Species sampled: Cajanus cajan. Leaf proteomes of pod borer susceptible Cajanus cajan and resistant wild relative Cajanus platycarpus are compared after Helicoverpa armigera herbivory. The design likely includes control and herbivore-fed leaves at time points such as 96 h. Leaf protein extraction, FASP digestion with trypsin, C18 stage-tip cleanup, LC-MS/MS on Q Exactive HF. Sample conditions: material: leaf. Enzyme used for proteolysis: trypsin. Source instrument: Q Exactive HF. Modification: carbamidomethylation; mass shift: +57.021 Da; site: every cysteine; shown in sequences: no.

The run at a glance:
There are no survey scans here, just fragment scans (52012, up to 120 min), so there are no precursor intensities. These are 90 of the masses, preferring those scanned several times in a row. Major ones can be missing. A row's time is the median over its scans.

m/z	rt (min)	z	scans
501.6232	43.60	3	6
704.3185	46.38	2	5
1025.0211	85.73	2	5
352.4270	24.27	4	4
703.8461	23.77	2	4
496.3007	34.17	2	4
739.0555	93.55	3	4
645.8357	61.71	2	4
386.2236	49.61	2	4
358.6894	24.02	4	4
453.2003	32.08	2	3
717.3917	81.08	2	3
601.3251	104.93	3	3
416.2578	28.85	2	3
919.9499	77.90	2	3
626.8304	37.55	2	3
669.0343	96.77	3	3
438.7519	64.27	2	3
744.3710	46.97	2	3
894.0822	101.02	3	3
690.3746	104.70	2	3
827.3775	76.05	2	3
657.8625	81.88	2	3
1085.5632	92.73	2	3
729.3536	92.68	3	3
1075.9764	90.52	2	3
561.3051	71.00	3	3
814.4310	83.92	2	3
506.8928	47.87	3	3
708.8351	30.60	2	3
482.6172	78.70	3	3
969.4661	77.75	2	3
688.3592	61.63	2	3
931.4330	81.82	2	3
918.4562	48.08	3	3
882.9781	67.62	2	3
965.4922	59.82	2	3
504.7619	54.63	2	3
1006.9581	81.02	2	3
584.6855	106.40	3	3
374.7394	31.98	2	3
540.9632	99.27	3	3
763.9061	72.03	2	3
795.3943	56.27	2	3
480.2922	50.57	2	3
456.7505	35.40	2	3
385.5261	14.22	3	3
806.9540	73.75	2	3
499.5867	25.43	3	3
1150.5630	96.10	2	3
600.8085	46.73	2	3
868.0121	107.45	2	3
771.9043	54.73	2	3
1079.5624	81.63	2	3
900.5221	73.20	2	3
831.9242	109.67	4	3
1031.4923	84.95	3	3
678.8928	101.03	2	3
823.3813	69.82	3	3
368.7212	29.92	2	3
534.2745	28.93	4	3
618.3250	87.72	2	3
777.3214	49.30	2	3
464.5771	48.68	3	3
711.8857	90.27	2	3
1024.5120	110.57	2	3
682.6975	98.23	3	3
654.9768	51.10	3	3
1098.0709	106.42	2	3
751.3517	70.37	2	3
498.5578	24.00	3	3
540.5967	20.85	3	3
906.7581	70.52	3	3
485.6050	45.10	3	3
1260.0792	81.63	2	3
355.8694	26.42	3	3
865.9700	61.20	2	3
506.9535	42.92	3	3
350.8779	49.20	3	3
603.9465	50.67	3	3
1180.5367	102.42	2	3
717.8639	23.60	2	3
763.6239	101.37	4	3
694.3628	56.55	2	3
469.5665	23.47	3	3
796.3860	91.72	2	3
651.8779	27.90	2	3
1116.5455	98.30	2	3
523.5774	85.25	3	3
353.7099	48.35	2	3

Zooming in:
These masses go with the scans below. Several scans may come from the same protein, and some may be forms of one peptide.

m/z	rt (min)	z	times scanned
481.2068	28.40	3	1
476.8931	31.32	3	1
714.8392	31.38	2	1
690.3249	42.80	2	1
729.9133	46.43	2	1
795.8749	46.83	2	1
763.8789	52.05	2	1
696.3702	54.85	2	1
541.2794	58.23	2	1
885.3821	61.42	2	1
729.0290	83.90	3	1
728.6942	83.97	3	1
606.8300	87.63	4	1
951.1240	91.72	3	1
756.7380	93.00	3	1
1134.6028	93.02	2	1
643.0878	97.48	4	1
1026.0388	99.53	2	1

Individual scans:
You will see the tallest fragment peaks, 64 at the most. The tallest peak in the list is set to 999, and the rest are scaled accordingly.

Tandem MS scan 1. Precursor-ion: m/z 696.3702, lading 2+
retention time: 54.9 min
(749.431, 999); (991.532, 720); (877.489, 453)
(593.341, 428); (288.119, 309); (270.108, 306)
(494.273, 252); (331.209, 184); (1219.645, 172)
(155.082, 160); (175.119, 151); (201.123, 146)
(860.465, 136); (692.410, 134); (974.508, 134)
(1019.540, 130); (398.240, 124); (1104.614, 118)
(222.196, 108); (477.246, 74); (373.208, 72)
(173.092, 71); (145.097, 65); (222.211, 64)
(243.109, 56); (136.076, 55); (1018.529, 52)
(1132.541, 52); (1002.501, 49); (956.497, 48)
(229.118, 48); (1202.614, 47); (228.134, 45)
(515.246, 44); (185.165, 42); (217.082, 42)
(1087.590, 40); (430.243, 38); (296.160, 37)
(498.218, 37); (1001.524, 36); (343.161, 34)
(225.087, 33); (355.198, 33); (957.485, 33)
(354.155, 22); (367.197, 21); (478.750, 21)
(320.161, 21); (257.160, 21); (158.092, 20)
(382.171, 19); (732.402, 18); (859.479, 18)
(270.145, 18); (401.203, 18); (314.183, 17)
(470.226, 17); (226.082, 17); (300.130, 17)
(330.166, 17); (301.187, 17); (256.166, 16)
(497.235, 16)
Assignment: ATDLNQGVVYGVR, 0.99
From: NAD-dependent epimerase/dehydratase domain-containing protein (KK1_030350, A0A151QY99)
Matched peaks:
(749.431, 999) y7; (991.532, 720) y9; (877.489, 453) y8
(593.341, 428) y5; (288.119, 309) b3; (270.108, 306) b3-H2O
(494.273, 252) y4; (331.209, 184) y3; (1219.645, 172) y11
(155.082, 160) b2-H2O; (175.119, 151) y1; (201.123, 146) internal-DL-CO
(860.465, 136) y8-NH3; (692.410, 134) y6; (974.508, 134) y9-NH3
(1019.540, 130) n/a; (398.240, 124) n/a; (1104.614, 118) y10
(222.196, 108) n/a; (477.246, 74) y4-NH3; (373.208, 72) a4
(173.092, 71) b2; (145.097, 65) a2; (222.211, 64) n/a
(243.109, 56) internal-NQ; (136.076, 55) imm Y; (1018.529, 52) n/a
(1132.541, 52) n/a; (1002.501, 49) n/a; (956.497, 48) n/a
(229.118, 48) internal-DL; (1202.614, 47) y11-NH3; (228.134, 45) internal-LN
(515.246, 44) b5; (185.165, 42) n/a; (217.082, 42) internal-TD
(1087.590, 40) y10-NH3; (430.243, 38) n/a; (296.160, 37) n/a
(498.218, 37) b5-NH3; (1001.524, 36) n/a; (343.161, 34) internal-DLN
(225.087, 33) n/a; (355.198, 33) n/a; (957.485, 33) n/a
(354.155, 22) n/a; (367.197, 21) n/a; (478.750, 21) n/a
(320.161, 21) internal-VYG; (257.160, 21) y2-NH3; (158.092, 20) y1-NH3
(382.171, 19) n/a; (732.402, 18) y7-NH3; (859.479, 18) n/a
(270.145, 18) n/a; (401.203, 18) b4; (314.183, 17) y3-NH3
(470.226, 17) n/a; (226.082, 17) n/a; (300.130, 17) internal-NQG
(330.166, 17) internal-TDL; (301.187, 17) n/a; (256.166, 16) internal-GVV
(497.235, 16) b5-H2O

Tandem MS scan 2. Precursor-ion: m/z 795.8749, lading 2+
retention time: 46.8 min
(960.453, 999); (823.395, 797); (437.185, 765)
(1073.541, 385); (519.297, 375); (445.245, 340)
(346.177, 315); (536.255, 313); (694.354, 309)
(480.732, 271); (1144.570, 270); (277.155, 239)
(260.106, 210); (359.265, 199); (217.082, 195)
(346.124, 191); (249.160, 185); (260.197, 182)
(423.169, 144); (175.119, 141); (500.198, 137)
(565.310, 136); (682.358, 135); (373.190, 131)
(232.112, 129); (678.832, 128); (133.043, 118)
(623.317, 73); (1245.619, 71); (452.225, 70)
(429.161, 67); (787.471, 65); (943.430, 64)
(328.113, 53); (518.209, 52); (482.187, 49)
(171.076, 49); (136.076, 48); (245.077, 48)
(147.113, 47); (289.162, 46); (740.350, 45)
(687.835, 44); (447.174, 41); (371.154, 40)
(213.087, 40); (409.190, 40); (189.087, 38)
Assignment: TDETALHEELYNR, 0.99
From: NAD-dependent epimerase/dehydratase domain-containing protein (KK1_030350, A0A151QY99)
Matched peaks:
(960.453, 999) y7; (823.395, 797) y6; (437.185, 765) n/a
(1073.541, 385) y8; (519.297, 375) n/a; (445.245, 340) n/a
(346.177, 315) n/a; (536.255, 313) n/a; (694.354, 309) y5
(480.732, 271) y7++; (1144.570, 270) y9; (277.155, 239) internal-LY
(260.106, 210) n/a; (359.265, 199) n/a; (217.082, 195) b2
(346.124, 191) b3; (249.160, 185) internal-LY-CO; (260.197, 182) n/a
(423.169, 144) n/a; (175.119, 141) y1; (500.198, 137) b5-H2O
(565.310, 136) y4; (682.358, 135) n/a; (373.190, 131) n/a
(232.112, 129) n/a; (678.832, 128) y11-H2O++; (133.043, 118) n/a
(623.317, 73) y10++; (1245.619, 71) y10; (452.225, 70) y3
(429.161, 67) b4-H2O; (787.471, 65) n/a; (943.430, 64) y7-NH3
(328.113, 53) b3-H2O; (518.209, 52) b5; (482.187, 49) n/a
(171.076, 49) n/a; (136.076, 48) imm Y; (245.077, 48) internal-DE
(147.113, 47) n/a; (289.162, 46) y2; (740.350, 45) n/a
(687.835, 44) y11++; (447.174, 41) b4; (371.154, 40) n/a
(213.087, 40) n/a; (409.190, 40) n/a; (189.087, 38) a2

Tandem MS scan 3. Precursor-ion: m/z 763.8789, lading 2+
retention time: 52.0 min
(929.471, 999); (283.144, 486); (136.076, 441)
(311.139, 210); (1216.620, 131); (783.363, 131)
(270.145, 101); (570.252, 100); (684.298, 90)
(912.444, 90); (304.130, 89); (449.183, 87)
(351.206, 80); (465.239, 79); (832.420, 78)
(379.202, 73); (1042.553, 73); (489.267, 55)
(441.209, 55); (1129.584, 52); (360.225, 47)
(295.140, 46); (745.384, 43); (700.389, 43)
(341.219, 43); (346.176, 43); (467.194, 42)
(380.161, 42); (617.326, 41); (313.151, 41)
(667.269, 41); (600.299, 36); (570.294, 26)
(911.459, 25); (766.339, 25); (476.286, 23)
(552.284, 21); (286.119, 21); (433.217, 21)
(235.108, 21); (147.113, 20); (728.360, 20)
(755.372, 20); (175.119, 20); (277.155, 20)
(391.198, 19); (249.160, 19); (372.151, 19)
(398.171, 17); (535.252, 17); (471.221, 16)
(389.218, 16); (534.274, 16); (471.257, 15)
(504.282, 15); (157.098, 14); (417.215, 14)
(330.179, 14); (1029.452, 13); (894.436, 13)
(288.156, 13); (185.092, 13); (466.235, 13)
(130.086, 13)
Assignment: YFSSLPSQQENVK, 0.99
From: Hydrolase yugF (KK1_007285, A0A151U5P3)
Matched peaks:
(929.471, 999) y8; (283.144, 486) a2; (136.076, 441) imm Y
(311.139, 210) b2; (1216.620, 131) y11; (783.363, 131) n/a
(270.145, 101) internal-SSL-H2O; (570.252, 100) internal-PSQQE; (684.298, 90) internal-PSQQEN
(912.444, 90) y8-NH3; (304.130, 89) n/a; (449.183, 87) n/a
(351.206, 80) n/a; (465.239, 79) y8++; (832.420, 78) y7
(379.202, 73) n/a; (1042.553, 73) y9; (489.267, 55) y4
(441.209, 55) internal-PSQQ; (1129.584, 52) y10; (360.225, 47) y3
(295.140, 46) internal-PSQ-H2O; (745.384, 43) y6; (700.389, 43) n/a
(341.219, 43) n/a; (346.176, 43) n/a; (467.194, 42) b4-H2O
(380.161, 42) b3-H2O; (617.326, 41) y5; (313.151, 41) internal-PSQ
(667.269, 41) n/a; (600.299, 36) y5-NH3; (570.294, 26) n/a
(911.459, 25) y8-H2O; (766.339, 25) n/a; (476.286, 23) n/a
(552.284, 21) n/a; (286.119, 21) n/a; (433.217, 21) n/a
(235.108, 21) internal-FS; (147.113, 20) y1; (728.360, 20) y6-NH3
(755.372, 20) p-NH3++; (175.119, 20) n/a; (277.155, 20) n/a
(391.198, 19) n/a; (249.160, 19) n/a; (372.151, 19) internal-QEN
(398.171, 17) b3; (535.252, 17) n/a; (471.221, 16) internal-QENV
(389.218, 16) n/a; (534.274, 16) n/a; (471.257, 15) y4-H2O
(504.282, 15) n/a; (157.098, 14) internal-PS-CO; (417.215, 14) n/a
(330.179, 14) n/a; (1029.452, 13) n/a; (894.436, 13) n/a
(288.156, 13) internal-SSL; (185.092, 13) internal-PS; (466.235, 13) n/a
(130.086, 13) y1-NH3

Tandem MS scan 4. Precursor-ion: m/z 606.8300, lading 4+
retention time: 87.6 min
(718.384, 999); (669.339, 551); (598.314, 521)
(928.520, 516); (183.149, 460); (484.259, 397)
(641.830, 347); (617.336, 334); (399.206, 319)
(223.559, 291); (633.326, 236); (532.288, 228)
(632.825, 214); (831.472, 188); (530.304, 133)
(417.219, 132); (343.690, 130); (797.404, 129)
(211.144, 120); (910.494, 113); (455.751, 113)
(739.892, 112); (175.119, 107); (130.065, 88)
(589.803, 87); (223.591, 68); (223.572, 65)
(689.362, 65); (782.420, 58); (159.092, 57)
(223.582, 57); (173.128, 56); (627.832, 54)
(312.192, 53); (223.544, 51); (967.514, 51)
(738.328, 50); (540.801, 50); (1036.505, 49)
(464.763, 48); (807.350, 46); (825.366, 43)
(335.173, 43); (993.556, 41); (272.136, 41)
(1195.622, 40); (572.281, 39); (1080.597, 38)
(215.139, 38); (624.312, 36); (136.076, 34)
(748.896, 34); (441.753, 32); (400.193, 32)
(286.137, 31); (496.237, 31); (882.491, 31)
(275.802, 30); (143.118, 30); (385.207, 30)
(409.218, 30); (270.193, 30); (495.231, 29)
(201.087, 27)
Assignment: RLFDHQLGLDSLTPITSIQNR, 0.99
From: NAD-dependent epimerase/dehydratase domain-containing protein (KK1_030350, A0A151QY99)
Matched peaks:
(718.384, 999) y6; (669.339, 551) n/a; (598.314, 521) b10++
(928.520, 516) y8; (183.149, 460) internal-PI-CO; (484.259, 397) b8++
(641.830, 347) b11++; (617.336, 334) y5; (399.206, 319) b6++
(223.559, 291) n/a; (633.326, 236) b11-H2O++ 13C; (532.288, 228) b4
(632.825, 214) b11-H2O++; (831.472, 188) y7; (530.304, 133) y4
(417.219, 132) y3; (343.690, 130) n/a; (797.404, 129) b6
(211.144, 120) internal-PI; (910.494, 113) b7; (455.751, 113) b7++
(739.892, 112) b13-H2O++; (175.119, 107) y1; (130.065, 88) n/a
(589.803, 87) b10-NH3++; (223.591, 68) n/a; (223.572, 65) n/a
(689.362, 65) b12-H2O++; (782.420, 58) n/a; (159.092, 57) n/a
(223.582, 57) n/a; (173.128, 56) n/a; (627.832, 54) n/a
(312.192, 53) internal-LTP; (223.544, 51) n/a; (967.514, 51) b8
(738.328, 50) n/a; (540.801, 50) b9++; (1036.505, 49) n/a
(464.763, 48) y8++; (807.350, 46) n/a; (825.366, 43) n/a
(335.173, 43) b5++; (993.556, 41) n/a; (272.136, 41) y2-NH3
(1195.622, 40) b10; (572.281, 39) n/a; (1080.597, 38) b9
(215.139, 38) internal-LT; (624.312, 36) n/a; (136.076, 34) n/a
(748.896, 34) b13++; (441.753, 32) n/a; (400.193, 32) y3-NH3
(286.137, 31) internal-GLD; (496.237, 31) n/a; (882.491, 31) a7
(275.802, 30) n/a; (143.118, 30) n/a; (385.207, 30) n/a
(409.218, 30) n/a; (270.193, 30) b2; (495.231, 29) n/a
(201.087, 27) n/a
Apparently also in the isolation window: SGGHGVGWSPIIPYSFR (3+, m/z 606.31): y3 409.22 | b6 495.23 | y4 572.28 | y5 669.34 | b8 738.33 | y6 782.42 | b9 825.37

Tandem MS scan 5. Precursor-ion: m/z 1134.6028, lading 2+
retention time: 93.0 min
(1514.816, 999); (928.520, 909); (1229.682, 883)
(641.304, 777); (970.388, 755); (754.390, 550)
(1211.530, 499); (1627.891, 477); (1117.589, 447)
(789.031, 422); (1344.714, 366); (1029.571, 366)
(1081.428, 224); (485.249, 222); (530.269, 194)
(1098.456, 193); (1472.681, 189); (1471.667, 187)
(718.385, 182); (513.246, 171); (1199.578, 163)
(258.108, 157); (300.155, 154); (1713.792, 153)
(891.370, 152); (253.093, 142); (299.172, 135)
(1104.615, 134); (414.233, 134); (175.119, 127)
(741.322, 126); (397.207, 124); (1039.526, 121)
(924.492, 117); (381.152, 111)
Against scan 4, the neutral mass is about 156.10 Da lighter. Shared peaks include that scan's y1, y6 and y8. Shifted by that mass: scan 4's b6 to 641.30 (b5 here), b7 to 754.39 (b6 here), b9 to 924.49 (b8 here), b10 to 1039.53 (b9 here).
Assignment: LFDHQLGLDSLTPITSIQNR, 0.90
From: NAD-dependent epimerase/dehydratase domain-containing protein (KK1_030350, A0A151QY99)
Matched peaks:
(1514.816, 999) y14; (928.520, 909) y8; (1229.682, 883) y11
(641.304, 777) b5; (970.388, 755) n/a; (754.390, 550) b6
(1211.530, 499) n/a; (1627.891, 477) y15; (1117.589, 447) n/a
(789.031, 422) n/a; (1344.714, 366) y12; (1029.571, 366) y9
(1081.428, 224) n/a; (485.249, 222) a4; (530.269, 194) n/a
(1098.456, 193) n/a; (1472.681, 189) n/a; (1471.667, 187) n/a
(718.385, 182) y6; (513.246, 171) b4; (1199.578, 163) n/a
(258.108, 157) n/a; (300.155, 154) n/a; (1713.792, 153) n/a
(891.370, 152) n/a; (253.093, 142) internal-DH; (299.172, 135) internal-QLG
(1104.615, 134) n/a; (414.233, 134) n/a; (175.119, 127) y1
(741.322, 126) n/a; (397.207, 124) n/a; (1039.526, 121) b9
(924.492, 117) b8; (381.152, 111) internal-DHQ

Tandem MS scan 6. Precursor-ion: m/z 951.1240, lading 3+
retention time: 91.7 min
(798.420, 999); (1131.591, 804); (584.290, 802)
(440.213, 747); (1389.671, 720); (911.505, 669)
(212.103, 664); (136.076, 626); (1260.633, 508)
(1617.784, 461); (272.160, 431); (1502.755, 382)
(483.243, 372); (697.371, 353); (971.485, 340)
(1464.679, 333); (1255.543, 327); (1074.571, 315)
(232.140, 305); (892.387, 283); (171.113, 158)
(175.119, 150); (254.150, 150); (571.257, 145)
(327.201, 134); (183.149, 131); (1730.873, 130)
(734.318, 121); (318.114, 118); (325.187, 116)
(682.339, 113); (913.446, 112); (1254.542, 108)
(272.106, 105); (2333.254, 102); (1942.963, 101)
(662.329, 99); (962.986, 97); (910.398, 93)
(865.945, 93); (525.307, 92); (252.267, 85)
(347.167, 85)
Assignment: LGTMGEYGTPNIDIEEGYITITHNGR, 0.99
From: NAD-dependent epimerase/dehydratase domain-containing protein (KK1_030350, A0A151QY99)
Matched peaks:
(798.420, 999) y7; (1131.591, 804) y10; (584.290, 802) y5
(440.213, 747) internal-PNID; (1389.671, 720) y12; (911.505, 669) y8
(212.103, 664) internal-PN; (136.076, 626) imm Y; (1260.633, 508) y11
(1617.784, 461) y14; (272.160, 431) b3; (1502.755, 382) y13
(483.243, 372) y4; (697.371, 353) y6; (971.485, 340) y17++
(1464.679, 333) n/a; (1255.543, 327) n/a; (1074.571, 315) y9
(232.140, 305) y2; (892.387, 283) b9-H2O; (171.113, 158) b2
(175.119, 150) y1; (254.150, 150) b3-H2O; (571.257, 145) b6-H2O
(327.201, 134) n/a; (183.149, 131) n/a; (1730.873, 130) y15
(734.318, 121) b7-H2O; (318.114, 118) internal-MGE; (325.187, 116) internal-PNI
(682.339, 113) internal-PNIDIE; (913.446, 112) n/a; (1254.542, 108) n/a
(272.106, 105) n/a; (2333.254, 102) n/a; (1942.963, 101) n/a
(662.329, 99) n/a; (962.986, 97) n/a; (910.398, 93) b9
(865.945, 93) y15++; (525.307, 92) n/a; (252.267, 85) n/a
(347.167, 85) n/a

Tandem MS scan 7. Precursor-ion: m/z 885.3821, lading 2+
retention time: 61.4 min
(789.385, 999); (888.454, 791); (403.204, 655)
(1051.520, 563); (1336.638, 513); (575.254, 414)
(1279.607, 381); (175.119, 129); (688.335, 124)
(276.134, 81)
Assignment: ADSCGPMYVTIGDGGNR, 0.99
From: Purple acid phosphatase (KK1_010354, A0A151TVN7)
Matched peaks:
(789.385, 999) y8; (888.454, 791) y9; (403.204, 655) y4
(1051.520, 563) y10; (1336.638, 513) y13; (575.254, 414) y6
(1279.607, 381) y12; (175.119, 129) y1; (688.335, 124) y7
(276.134, 81) n/a

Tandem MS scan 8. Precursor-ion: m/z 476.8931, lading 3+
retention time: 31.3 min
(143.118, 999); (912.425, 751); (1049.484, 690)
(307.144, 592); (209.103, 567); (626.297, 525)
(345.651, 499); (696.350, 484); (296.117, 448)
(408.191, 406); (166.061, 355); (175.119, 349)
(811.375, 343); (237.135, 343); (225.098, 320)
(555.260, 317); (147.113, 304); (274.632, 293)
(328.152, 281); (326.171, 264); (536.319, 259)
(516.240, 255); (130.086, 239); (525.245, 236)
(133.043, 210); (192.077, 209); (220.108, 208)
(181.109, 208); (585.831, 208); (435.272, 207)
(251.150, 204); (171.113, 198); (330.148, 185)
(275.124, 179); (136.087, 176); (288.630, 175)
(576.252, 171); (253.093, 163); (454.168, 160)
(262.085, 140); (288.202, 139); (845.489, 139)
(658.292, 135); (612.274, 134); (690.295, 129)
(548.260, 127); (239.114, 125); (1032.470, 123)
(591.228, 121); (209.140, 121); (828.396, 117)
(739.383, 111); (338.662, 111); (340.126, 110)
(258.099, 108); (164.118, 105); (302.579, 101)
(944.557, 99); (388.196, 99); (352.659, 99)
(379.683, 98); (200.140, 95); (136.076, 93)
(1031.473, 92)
Assignment: VHDSHNIAFTCK, 0.99
From: NAD-dependent epimerase/dehydratase domain-containing protein (KK1_030350, A0A151QY99)
Matched peaks:
(143.118, 999) n/a; (912.425, 751) n/a; (1049.484, 690) n/a
(307.144, 592) y2; (209.103, 567) n/a; (626.297, 525) y5
(345.651, 499) b6++; (696.350, 484) n/a; (296.117, 448) n/a
(408.191, 406) y3; (166.061, 355) n/a; (175.119, 349) n/a
(811.375, 343) n/a; (237.135, 343) b2; (225.098, 320) n/a
(555.260, 317) y4; (147.113, 304) y1; (274.632, 293) n/a
(328.152, 281) n/a; (326.171, 264) n/a; (536.319, 259) n/a
(516.240, 255) n/a; (130.086, 239) y1-NH3; (525.245, 236) n/a
(133.043, 210) imm C(cam); (192.077, 209) n/a; (220.108, 208) n/a
(181.109, 208) n/a; (585.831, 208) n/a; (435.272, 207) n/a
(251.150, 204) n/a; (171.113, 198) n/a; (330.148, 185) n/a
(275.124, 179) n/a; (136.087, 176) n/a; (288.630, 175) b5++
(576.252, 171) b5; (253.093, 163) n/a; (454.168, 160) internal-DSHN
(262.085, 140) n/a; (288.202, 139) n/a; (845.489, 139) n/a
(658.292, 135) n/a; (612.274, 134) n/a; (690.295, 129) b6
(548.260, 127) a5; (239.114, 125) n/a; (1032.470, 123) n/a
(591.228, 121) n/a; (209.140, 121) a2; (828.396, 117) n/a
(739.383, 111) y6; (338.662, 111) n/a; (340.126, 110) internal-HDS
(258.099, 108) n/a; (164.118, 105) n/a; (302.579, 101) n/a
(944.557, 99) n/a; (388.196, 99) n/a; (352.659, 99) n/a
(379.683, 98) n/a; (200.140, 95) n/a; (136.076, 93) n/a
(1031.473, 92) n/a

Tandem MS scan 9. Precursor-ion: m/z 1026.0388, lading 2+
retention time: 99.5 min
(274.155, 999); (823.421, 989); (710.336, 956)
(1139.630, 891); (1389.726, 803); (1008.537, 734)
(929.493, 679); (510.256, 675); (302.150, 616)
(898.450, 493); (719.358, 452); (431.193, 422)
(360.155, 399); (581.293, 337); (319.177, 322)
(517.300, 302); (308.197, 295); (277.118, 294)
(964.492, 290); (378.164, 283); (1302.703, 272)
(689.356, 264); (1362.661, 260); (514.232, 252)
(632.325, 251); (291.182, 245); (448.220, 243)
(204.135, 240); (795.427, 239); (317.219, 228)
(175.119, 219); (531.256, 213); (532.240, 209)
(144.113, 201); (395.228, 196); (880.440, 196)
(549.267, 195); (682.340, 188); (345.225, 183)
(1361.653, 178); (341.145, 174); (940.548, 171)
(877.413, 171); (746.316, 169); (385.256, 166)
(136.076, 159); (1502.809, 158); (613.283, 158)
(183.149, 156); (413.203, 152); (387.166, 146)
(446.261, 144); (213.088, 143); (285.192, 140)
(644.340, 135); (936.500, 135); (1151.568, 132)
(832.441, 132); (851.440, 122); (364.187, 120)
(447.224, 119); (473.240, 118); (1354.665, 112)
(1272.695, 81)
Assignment: unknown

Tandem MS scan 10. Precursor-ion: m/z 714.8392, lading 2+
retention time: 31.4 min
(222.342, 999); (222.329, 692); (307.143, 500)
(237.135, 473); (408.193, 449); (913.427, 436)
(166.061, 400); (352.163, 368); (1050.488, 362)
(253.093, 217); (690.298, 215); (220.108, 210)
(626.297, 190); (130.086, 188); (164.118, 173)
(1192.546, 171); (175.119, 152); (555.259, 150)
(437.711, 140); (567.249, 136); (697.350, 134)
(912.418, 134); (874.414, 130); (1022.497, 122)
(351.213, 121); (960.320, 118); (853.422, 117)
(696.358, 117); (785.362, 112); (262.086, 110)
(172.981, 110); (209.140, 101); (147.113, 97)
Same neutral mass as scan 8, in a different charge state and at about the same time. Recurring here: scan 8's b2, b6, y1, y2, y3, y4 and y5.
Assignment: VHDSHNIAFTCK, 0.99
From: NAD-dependent epimerase/dehydratase domain-containing protein (KK1_030350, A0A151QY99)
Matched peaks:
(222.342, 999) n/a; (222.329, 692) n/a; (307.143, 500) y2
(237.135, 473) b2; (408.193, 449) y3; (913.427, 436) n/a
(166.061, 400) n/a; (352.163, 368) b3; (1050.488, 362) n/a
(253.093, 217) internal-HD; (690.298, 215) b6; (220.108, 210) n/a
(626.297, 190) y5; (130.086, 188) y1-NH3; (164.118, 173) n/a
(1192.546, 171) y10; (175.119, 152) n/a; (555.259, 150) y4
(437.711, 140) b8++; (567.249, 136) n/a; (697.350, 134) n/a
(912.418, 134) n/a; (874.414, 130) b8; (1022.497, 122) n/a
(351.213, 121) n/a; (960.320, 118) n/a; (853.422, 117) y7
(696.358, 117) n/a; (785.362, 112) b7-H2O; (262.086, 110) internal-TC
(172.981, 110) n/a; (209.140, 101) a2; (147.113, 97) y1

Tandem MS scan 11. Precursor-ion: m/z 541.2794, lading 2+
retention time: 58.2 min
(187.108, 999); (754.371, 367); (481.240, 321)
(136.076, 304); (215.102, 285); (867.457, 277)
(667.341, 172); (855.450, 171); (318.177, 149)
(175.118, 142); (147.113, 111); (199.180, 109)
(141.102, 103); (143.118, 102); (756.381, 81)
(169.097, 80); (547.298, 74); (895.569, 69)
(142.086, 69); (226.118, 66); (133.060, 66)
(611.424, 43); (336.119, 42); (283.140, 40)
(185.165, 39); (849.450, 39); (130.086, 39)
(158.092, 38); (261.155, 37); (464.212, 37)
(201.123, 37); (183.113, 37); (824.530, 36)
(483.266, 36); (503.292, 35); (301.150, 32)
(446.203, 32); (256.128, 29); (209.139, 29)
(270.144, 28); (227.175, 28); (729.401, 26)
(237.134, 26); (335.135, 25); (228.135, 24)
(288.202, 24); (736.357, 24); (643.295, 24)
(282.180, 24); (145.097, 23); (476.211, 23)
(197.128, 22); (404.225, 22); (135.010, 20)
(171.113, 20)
Assignment: DVLSSVYGNK, 0.99
From: Hydrolase yugF (KK1_007285, A0A151U5P3)
Matched peaks:
(187.108, 999) a2; (754.371, 367) y7; (481.240, 321) y4
(136.076, 304) imm Y; (215.102, 285) b2; (867.457, 277) y8
(667.341, 172) y6; (855.450, 171) n/a; (318.177, 149) y3
(175.118, 142) n/a; (147.113, 111) y1; (199.180, 109) n/a
(141.102, 103) n/a; (143.118, 102) n/a; (756.381, 81) n/a
(169.097, 80) n/a; (547.298, 74) n/a; (895.569, 69) n/a
(142.086, 69) n/a; (226.118, 66) n/a; (133.060, 66) n/a
(611.424, 43) n/a; (336.119, 42) n/a; (283.140, 40) n/a
(185.165, 39) n/a; (849.450, 39) y8-H2O; (130.086, 39) y1-NH3
(158.092, 38) n/a; (261.155, 37) y2; (464.212, 37) y4-NH3
(201.123, 37) internal-LS; (183.113, 37) internal-LS-H2O; (824.530, 36) n/a
(483.266, 36) n/a; (503.292, 35) n/a; (301.150, 32) y3-NH3
(446.203, 32) n/a; (256.128, 29) n/a; (209.139, 29) n/a
(270.144, 28) n/a; (227.175, 28) n/a; (729.401, 26) n/a
(237.134, 26) n/a; (335.135, 25) internal-YGN; (228.135, 24) n/a
(288.202, 24) n/a; (736.357, 24) y7-H2O; (643.295, 24) n/a
(282.180, 24) n/a; (145.097, 23) n/a; (476.211, 23) n/a
(197.128, 22) n/a; (404.225, 22) n/a; (135.010, 20) n/a
(171.113, 20) n/a
Apparently also in the isolation window: IIVICPNPR (2+, m/z 541.31): y1 175.12 | b2 227.18 | y4 483.27 | y5 643.30 | y6 756.38 | y7 855.45

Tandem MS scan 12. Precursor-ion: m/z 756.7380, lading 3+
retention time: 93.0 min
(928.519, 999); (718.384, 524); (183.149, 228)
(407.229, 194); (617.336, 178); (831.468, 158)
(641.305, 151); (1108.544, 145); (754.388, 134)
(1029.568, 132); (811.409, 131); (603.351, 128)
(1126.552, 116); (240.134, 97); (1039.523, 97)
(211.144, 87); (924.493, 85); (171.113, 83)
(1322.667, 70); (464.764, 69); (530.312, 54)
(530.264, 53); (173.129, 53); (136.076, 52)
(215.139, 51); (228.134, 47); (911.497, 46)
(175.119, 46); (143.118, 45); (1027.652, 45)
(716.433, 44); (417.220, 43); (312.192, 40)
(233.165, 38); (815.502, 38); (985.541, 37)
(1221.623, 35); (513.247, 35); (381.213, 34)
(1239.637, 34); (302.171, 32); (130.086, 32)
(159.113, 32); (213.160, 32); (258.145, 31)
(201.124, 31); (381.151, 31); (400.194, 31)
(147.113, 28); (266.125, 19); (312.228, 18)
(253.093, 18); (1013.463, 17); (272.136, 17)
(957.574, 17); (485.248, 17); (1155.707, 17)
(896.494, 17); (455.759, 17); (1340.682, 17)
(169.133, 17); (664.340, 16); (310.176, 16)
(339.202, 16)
The same neutral mass as scan 5, at another charge and at about the same time. Recurring here: that scan's b5, b6, b8, b9, y1, y6, y8 and y9.
Assignment: LFDHQLGLDSLTPITSIQNR, 0.99
From: NAD-dependent epimerase/dehydratase domain-containing protein (KK1_030350, A0A151QY99)
Matched peaks:
(928.519, 999) y8; (718.384, 524) y6; (183.149, 228) internal-PI-CO
(407.229, 194) y7-H2O++; (617.336, 178) y5; (831.468, 158) y7
(641.305, 151) b5; (1108.544, 145) b10-H2O; (754.388, 134) b6
(1029.568, 132) y9; (811.409, 131) b7; (603.351, 128) n/a
(1126.552, 116) b10; (240.134, 97) n/a; (1039.523, 97) b9
(211.144, 87) internal-PI; (924.493, 85) b8; (171.113, 83) internal-LG
(1322.667, 70) b12-H2O; (464.764, 69) y8++; (530.312, 54) n/a
(530.264, 53) n/a; (173.129, 53) internal-SL-CO; (136.076, 52) n/a
(215.139, 51) internal-LT; (228.134, 47) n/a; (911.497, 46) y8-NH3
(175.119, 46) y1; (143.118, 45) internal-LG-CO; (1027.652, 45) n/a
(716.433, 44) n/a; (417.220, 43) y3; (312.192, 40) internal-LTP
(233.165, 38) a2; (815.502, 38) n/a; (985.541, 37) n/a
(1221.623, 35) b11-H2O; (513.247, 35) b4; (381.213, 34) n/a
(1239.637, 34) b11; (302.171, 32) internal-SLT; (130.086, 32) n/a
(159.113, 32) n/a; (213.160, 32) n/a; (258.145, 31) n/a
(201.124, 31) internal-SL; (381.151, 31) internal-DHQ; (400.194, 31) y3-NH3
(147.113, 28) n/a; (266.125, 19) internal-HQ; (312.228, 18) n/a
(253.093, 18) internal-DH; (1013.463, 17) n/a; (272.136, 17) y2-NH3
(957.574, 17) n/a; (485.248, 17) a4; (1155.707, 17) n/a
(896.494, 17) a8; (455.759, 17) y8-H2O++; (1340.682, 17) b12
(169.133, 17) n/a; (664.340, 16) y12-NH3++; (310.176, 16) n/a
(339.202, 16) n/a

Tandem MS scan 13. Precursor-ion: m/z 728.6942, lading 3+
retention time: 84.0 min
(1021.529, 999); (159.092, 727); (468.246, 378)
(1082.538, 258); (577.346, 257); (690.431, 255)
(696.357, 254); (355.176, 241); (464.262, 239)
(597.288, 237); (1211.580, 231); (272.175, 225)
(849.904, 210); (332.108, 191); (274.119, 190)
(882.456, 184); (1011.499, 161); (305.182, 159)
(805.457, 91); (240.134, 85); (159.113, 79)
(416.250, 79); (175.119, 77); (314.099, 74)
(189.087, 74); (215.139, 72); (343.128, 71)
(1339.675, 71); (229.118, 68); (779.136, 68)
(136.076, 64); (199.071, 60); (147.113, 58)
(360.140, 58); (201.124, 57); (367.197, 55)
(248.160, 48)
Assignment: VSWITEEKQ[+0.9840]AESVVEYGTK, 0.99
From: Purple acid phosphatase (KK1_010354, A0A151TVN7)
Matched peaks:
(1021.529, 999) n/a; (159.092, 727) imm W; (468.246, 378) y4
(1082.538, 258) y10; (577.346, 257) n/a; (690.431, 255) n/a
(696.357, 254) y6; (355.176, 241) b3-H2O; (464.262, 239) n/a
(597.288, 237) y5; (1211.580, 231) y11; (272.175, 225) n/a
(849.904, 210) y15++; (332.108, 191) n/a; (274.119, 190) internal-SW
(882.456, 184) y8; (1011.499, 161) y9; (305.182, 159) y3
(805.457, 91) n/a; (240.134, 85) n/a; (159.113, 79) a2
(416.250, 79) n/a; (175.119, 77) n/a; (314.099, 74) n/a
(189.087, 74) n/a; (215.139, 72) internal-IT; (343.128, 71) n/a
(1339.675, 71) y12; (229.118, 68) internal-VE; (779.136, 68) n/a
(136.076, 64) imm Y; (199.071, 60) n/a; (147.113, 58) y1
(360.140, 58) internal-TEE; (201.124, 57) internal-VE-CO; (367.197, 55) n/a
(248.160, 48) y2

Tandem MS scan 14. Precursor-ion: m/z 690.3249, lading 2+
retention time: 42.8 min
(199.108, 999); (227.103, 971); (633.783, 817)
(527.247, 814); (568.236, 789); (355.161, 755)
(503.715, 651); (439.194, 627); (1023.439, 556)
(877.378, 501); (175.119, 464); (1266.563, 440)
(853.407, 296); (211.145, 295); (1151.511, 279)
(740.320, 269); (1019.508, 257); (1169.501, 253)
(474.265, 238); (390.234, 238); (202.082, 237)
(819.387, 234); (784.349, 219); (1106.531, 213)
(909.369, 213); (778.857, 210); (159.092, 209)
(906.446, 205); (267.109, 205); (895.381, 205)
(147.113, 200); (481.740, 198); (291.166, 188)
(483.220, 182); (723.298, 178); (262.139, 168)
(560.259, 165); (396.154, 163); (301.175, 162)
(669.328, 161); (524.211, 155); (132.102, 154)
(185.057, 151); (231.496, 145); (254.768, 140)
Assignment: IPEQQDAAHEEL, 0.95
From: Purple acid phosphatase (KK1_010354, A0A151TVN7)
Matched peaks:
(199.108, 999) n/a; (227.103, 971) n/a; (633.783, 817) y11++
(527.247, 814) y4; (568.236, 789) n/a; (355.161, 755) internal-PEQ
(503.715, 651) n/a; (439.194, 627) n/a; (1023.439, 556) y9-NH3
(877.378, 501) n/a; (175.119, 464) n/a; (1266.563, 440) y11
(853.407, 296) b8; (211.145, 295) b2; (1151.511, 279) n/a
(740.320, 269) n/a; (1019.508, 257) n/a; (1169.501, 253) y10
(474.265, 238) n/a; (390.234, 238) n/a; (202.082, 237) n/a
(819.387, 234) n/a; (784.349, 219) y7; (1106.531, 213) n/a
(909.369, 213) n/a; (778.857, 210) n/a; (159.092, 209) n/a
(906.446, 205) n/a; (267.109, 205) n/a; (895.381, 205) y8-NH3
(147.113, 200) n/a; (481.740, 198) n/a; (291.166, 188) n/a
(483.220, 182) internal-PEQQ; (723.298, 178) n/a; (262.139, 168) n/a
(560.259, 165) b10++; (396.154, 163) internal-HEE; (301.175, 162) n/a
(669.328, 161) y6; (524.211, 155) n/a; (132.102, 154) y1
(185.057, 151) n/a; (231.496, 145) n/a; (254.768, 140) n/a

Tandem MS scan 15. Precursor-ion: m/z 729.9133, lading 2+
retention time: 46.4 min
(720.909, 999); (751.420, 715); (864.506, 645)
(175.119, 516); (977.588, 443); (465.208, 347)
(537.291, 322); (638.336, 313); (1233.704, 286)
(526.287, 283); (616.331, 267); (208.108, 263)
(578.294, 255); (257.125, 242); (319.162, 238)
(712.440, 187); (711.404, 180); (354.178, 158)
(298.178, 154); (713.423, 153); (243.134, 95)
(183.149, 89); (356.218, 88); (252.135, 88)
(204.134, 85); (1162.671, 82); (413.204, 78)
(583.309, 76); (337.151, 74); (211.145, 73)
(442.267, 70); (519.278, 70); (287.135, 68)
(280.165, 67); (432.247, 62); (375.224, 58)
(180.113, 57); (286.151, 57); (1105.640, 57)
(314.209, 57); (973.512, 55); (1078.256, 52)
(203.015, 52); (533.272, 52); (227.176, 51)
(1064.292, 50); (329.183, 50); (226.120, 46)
Assignment: QPAGQLIITPHQR, 0.99
From: Purple acid phosphatase (KK1_010354, A0A151TVN7)
Matched peaks:
(720.909, 999) p-H2O++; (751.420, 715) y6; (864.506, 645) y7
(175.119, 516) y1; (977.588, 443) y8; (465.208, 347) b5-NH3
(537.291, 322) y4; (638.336, 313) y5; (1233.704, 286) y11
(526.287, 283) n/a; (616.331, 267) n/a; (208.108, 263) b2-H2O
(578.294, 255) b6-NH3; (257.125, 242) internal-AGQ; (319.162, 238) n/a
(712.440, 187) n/a; (711.404, 180) n/a; (354.178, 158) b4
(298.178, 154) n/a; (713.423, 153) n/a; (243.134, 95) n/a
(183.149, 89) n/a; (356.218, 88) n/a; (252.135, 88) n/a
(204.134, 85) n/a; (1162.671, 82) y10; (413.204, 78) n/a
(583.309, 76) n/a; (337.151, 74) b4-NH3; (211.145, 73) n/a
(442.267, 70) n/a; (519.278, 70) y4-H2O; (287.135, 68) n/a
(280.165, 67) n/a; (432.247, 62) n/a; (375.224, 58) n/a
(180.113, 57) n/a; (286.151, 57) y2-NH3; (1105.640, 57) y9
(314.209, 57) n/a; (973.512, 55) n/a; (1078.256, 52) n/a
(203.015, 52) n/a; (533.272, 52) n/a; (227.176, 51) internal-LI
(1064.292, 50) n/a; (329.183, 50) n/a; (226.120, 46) b2

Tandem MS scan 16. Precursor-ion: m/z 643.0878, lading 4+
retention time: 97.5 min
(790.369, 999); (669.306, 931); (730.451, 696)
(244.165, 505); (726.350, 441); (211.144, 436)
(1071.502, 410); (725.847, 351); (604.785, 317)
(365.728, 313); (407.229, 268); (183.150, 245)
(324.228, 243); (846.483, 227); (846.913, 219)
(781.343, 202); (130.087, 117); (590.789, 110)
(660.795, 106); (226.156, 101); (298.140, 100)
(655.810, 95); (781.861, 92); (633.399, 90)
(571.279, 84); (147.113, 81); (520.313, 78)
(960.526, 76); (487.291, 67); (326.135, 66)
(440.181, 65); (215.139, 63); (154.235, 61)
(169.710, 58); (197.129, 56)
Assignment: RPWMVTEGNHEIEIFPIIYPK, 0.99
From: Purple acid phosphatase (KK1_010354, A0A151TVN7)
Matched peaks:
(790.369, 999) b13++; (669.306, 931) b11++; (730.451, 696) y6
(244.165, 505) y2; (726.350, 441) b12++ 13C; (211.144, 436) internal-PI
(1071.502, 410) b9; (725.847, 351) b12++; (604.785, 317) b10++
(365.728, 313) y6++; (407.229, 268) y3; (183.150, 245) internal-PI-CO
(324.228, 243) internal-PII; (846.483, 227) n/a; (846.913, 219) b14++
(781.343, 202) n/a; (130.087, 117) y1-NH3; (590.789, 110) n/a
(660.795, 106) b11-NH3++; (226.156, 101) y2-H2O; (298.140, 100) n/a
(655.810, 95) n/a; (781.861, 92) b13-NH3++; (633.399, 90) y5
(571.279, 84) b4; (147.113, 81) y1; (520.313, 78) y4
(960.526, 76) n/a; (487.291, 67) y8-NH3++; (326.135, 66) n/a
(440.181, 65) n/a; (215.139, 63) n/a; (154.235, 61) n/a
(169.710, 58) n/a; (197.129, 56) n/a

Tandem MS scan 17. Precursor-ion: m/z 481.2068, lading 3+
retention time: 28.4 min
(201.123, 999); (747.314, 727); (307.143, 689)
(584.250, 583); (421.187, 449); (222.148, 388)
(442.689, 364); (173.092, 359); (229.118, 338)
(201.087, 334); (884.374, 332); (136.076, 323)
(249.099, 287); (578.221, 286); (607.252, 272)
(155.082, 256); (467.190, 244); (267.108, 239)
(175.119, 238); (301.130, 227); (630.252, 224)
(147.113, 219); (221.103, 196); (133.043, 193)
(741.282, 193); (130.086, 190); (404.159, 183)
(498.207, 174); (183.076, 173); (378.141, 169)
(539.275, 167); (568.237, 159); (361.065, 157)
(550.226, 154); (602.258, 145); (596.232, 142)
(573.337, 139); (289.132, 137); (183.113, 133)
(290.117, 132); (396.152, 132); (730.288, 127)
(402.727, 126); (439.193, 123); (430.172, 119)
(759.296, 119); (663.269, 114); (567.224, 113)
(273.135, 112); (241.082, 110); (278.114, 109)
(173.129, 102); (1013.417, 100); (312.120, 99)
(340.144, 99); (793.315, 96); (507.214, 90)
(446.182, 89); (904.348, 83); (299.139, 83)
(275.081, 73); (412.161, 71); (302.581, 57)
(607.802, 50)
Assignment: VEAEEHYYNCK, 0.99
From: NAD-dependent epimerase/dehydratase domain-containing protein (KK1_030350, A0A151QY99)
Matched peaks:
(201.123, 999) a2; (747.314, 727) y5; (307.143, 689) y2
(584.250, 583) y4; (421.187, 449) y3; (222.148, 388) n/a
(442.689, 364) y6++; (173.092, 359) internal-EA-CO; (229.118, 338) b2
(201.087, 334) internal-EA; (884.374, 332) y6; (136.076, 323) imm Y
(249.099, 287) internal-EH-H2O; (578.221, 286) n/a; (607.252, 272) y9++
(155.082, 256) n/a; (467.190, 244) internal-AEEH; (267.108, 239) internal-EH
(175.119, 238) n/a; (301.130, 227) internal-HY; (630.252, 224) n/a
(147.113, 219) y1; (221.103, 196) n/a; (133.043, 193) imm C(cam)
(741.282, 193) n/a; (130.086, 190) y1-NH3; (404.159, 183) y3-NH3
(498.207, 174) y7-H2O++; (183.076, 173) internal-EA-H2O; (378.141, 169) internal-EEH-H2O
(539.275, 167) n/a; (568.237, 159) b9++; (361.065, 157) n/a
(550.226, 154) n/a; (602.258, 145) n/a; (596.232, 142) n/a
(573.337, 139) n/a; (289.132, 137) y2-H2O; (183.113, 133) n/a
(290.117, 132) y2-NH3; (396.152, 132) internal-EEH; (730.288, 127) y5-NH3
(402.727, 126) n/a; (439.193, 123) n/a; (430.172, 119) internal-EHY
(759.296, 119) n/a; (663.269, 114) n/a; (567.224, 113) y4-NH3
(273.135, 112) internal-HY-CO; (241.082, 110) n/a; (278.114, 109) internal-YN
(173.129, 102) n/a; (1013.417, 100) y7; (312.120, 99) n/a
(340.144, 99) n/a; (793.315, 96) n/a; (507.214, 90) y7++
(446.182, 89) n/a; (904.348, 83) n/a; (299.139, 83) n/a
(275.081, 73) internal-NC; (412.161, 71) internal-EHY-H2O; (302.581, 57) n/a
(607.802, 50) n/a

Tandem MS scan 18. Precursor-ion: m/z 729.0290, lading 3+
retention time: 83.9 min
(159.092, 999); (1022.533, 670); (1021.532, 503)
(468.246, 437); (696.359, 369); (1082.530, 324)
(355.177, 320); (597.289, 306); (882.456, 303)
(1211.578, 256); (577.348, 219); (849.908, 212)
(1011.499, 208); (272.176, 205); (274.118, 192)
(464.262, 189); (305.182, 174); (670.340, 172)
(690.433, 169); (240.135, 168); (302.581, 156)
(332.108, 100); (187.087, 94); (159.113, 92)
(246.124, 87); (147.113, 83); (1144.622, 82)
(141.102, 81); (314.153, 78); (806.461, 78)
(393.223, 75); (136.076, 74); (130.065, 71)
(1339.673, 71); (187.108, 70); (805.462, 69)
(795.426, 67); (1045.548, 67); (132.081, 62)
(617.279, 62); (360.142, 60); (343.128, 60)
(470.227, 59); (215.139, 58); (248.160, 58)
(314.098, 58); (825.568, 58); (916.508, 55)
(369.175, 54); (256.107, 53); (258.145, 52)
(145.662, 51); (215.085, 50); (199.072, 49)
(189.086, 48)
Assignment: VSWITEEKQ[+0.9840]AESVVEYGTK via the M+1 peak, 0.90
From: Purple acid phosphatase (KK1_010354, A0A151TVN7)
Matched peaks:
(159.092, 999) imm W; (1022.533, 670) n/a; (1021.532, 503) n/a
(468.246, 437) y4; (696.359, 369) y6; (1082.530, 324) y10
(355.177, 320) b3-H2O; (597.289, 306) y5; (882.456, 303) y8
(1211.578, 256) y11; (577.348, 219) n/a; (849.908, 212) y15++
(1011.499, 208) y9; (272.176, 205) n/a; (274.118, 192) internal-SW
(464.262, 189) n/a; (305.182, 174) y3; (670.340, 172) y12++
(690.433, 169) n/a; (240.135, 168) internal-EK-H2O; (302.581, 156) n/a
(332.108, 100) n/a; (187.087, 94) n/a; (159.113, 92) a2
(246.124, 87) internal-SW-CO; (147.113, 83) y1; (1144.622, 82) n/a
(141.102, 81) n/a; (314.153, 78) n/a; (806.461, 78) n/a
(393.223, 75) n/a; (136.076, 74) imm Y; (130.065, 71) n/a
(1339.673, 71) y12; (187.108, 70) b2; (805.462, 69) n/a
(795.426, 67) y7; (1045.548, 67) n/a; (132.081, 62) n/a
(617.279, 62) n/a; (360.142, 60) internal-TEE; (343.128, 60) n/a
(470.227, 59) n/a; (215.139, 58) internal-IT; (248.160, 58) y2
(314.098, 58) n/a; (825.568, 58) n/a; (916.508, 55) n/a
(369.175, 54) n/a; (256.107, 53) internal-SW-H2O; (258.145, 52) internal-EK
(145.662, 51) n/a; (215.085, 50) n/a; (199.072, 49) n/a
(189.086, 48) n/a

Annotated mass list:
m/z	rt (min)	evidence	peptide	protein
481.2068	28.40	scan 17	VEAEEHYYNCK	NAD-dependent epimerase/dehydratase domain-containing protein (A0A151QY99)
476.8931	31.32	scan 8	VHDSHNIAFTCK	NAD-dependent epimerase/dehydratase domain-containing protein (A0A151QY99)
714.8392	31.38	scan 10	VHDSHNIAFTCK	NAD-dependent epimerase/dehydratase domain-containing protein (A0A151QY99)
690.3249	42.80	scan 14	IPEQQDAAHEEL	Purple acid phosphatase (A0A151TVN7)
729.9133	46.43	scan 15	QPAGQLIITPHQR	Purple acid phosphatase (A0A151TVN7)
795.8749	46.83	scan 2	TDETALHEELYNR	NAD-dependent epimerase/dehydratase domain-containing protein (A0A151QY99)
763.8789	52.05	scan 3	YFSSLPSQQENVK	Hydrolase yugF (A0A151U5P3)
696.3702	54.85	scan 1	ATDLNQGVVYGVR	NAD-dependent epimerase/dehydratase domain-containing protein (A0A151QY99)
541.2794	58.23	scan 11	DVLSSVYGNK	Hydrolase yugF (A0A151U5P3)
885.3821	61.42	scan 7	ADSCGPMYVTIGDGGNR	Purple acid phosphatase (A0A151TVN7)
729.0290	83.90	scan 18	VSWITEEKQ[+0.9840]AESVVEYGTK via the M+1 peak	Purple acid phosphatase (A0A151TVN7)
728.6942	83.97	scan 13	VSWITEEKQ[+0.9840]AESVVEYGTK	Purple acid phosphatase (A0A151TVN7)
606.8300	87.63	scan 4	RLFDHQLGLDSLTPITSIQNR	NAD-dependent epimerase/dehydratase domain-containing protein (A0A151QY99)
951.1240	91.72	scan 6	LGTMGEYGTPNIDIEEGYITITHNGR	NAD-dependent epimerase/dehydratase domain-containing protein (A0A151QY99)
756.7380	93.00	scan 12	LFDHQLGLDSLTPITSIQNR	NAD-dependent epimerase/dehydratase domain-containing protein (A0A151QY99)
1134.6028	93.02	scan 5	LFDHQLGLDSLTPITSIQNR	NAD-dependent epimerase/dehydratase domain-containing protein (A0A151QY99)
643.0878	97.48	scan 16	RPWMVTEGNHEIEIFPIIYPK	Purple acid phosphatase (A0A151TVN7)
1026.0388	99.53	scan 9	no label	-

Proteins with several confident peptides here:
- Scans 1, 2, 4, 5, 6, 8, 10, 12 and 17: 7 peptides of NAD-dependent epimerase/dehydratase domain-containing protein (KK1_030350, A0A151QY99). These scans cover residues 120-140, 164-189, 208-219, 225-250 and 349-359 of its 415 residues.
- Scans 3 and 11: 2 peptides of Hydrolase yugF (KK1_007285, A0A151U5P3). These scans cover residues 285-294 and 361-373 of its 404 residues.
- Scans 7, 13, 14, 15, 16 and 18: 5 peptides of Purple acid phosphatase (KK1_010354, A0A151TVN7). These scans cover residues 27-39, 59-77, 197-217, 341-357 and 424-435 of its 435 residues.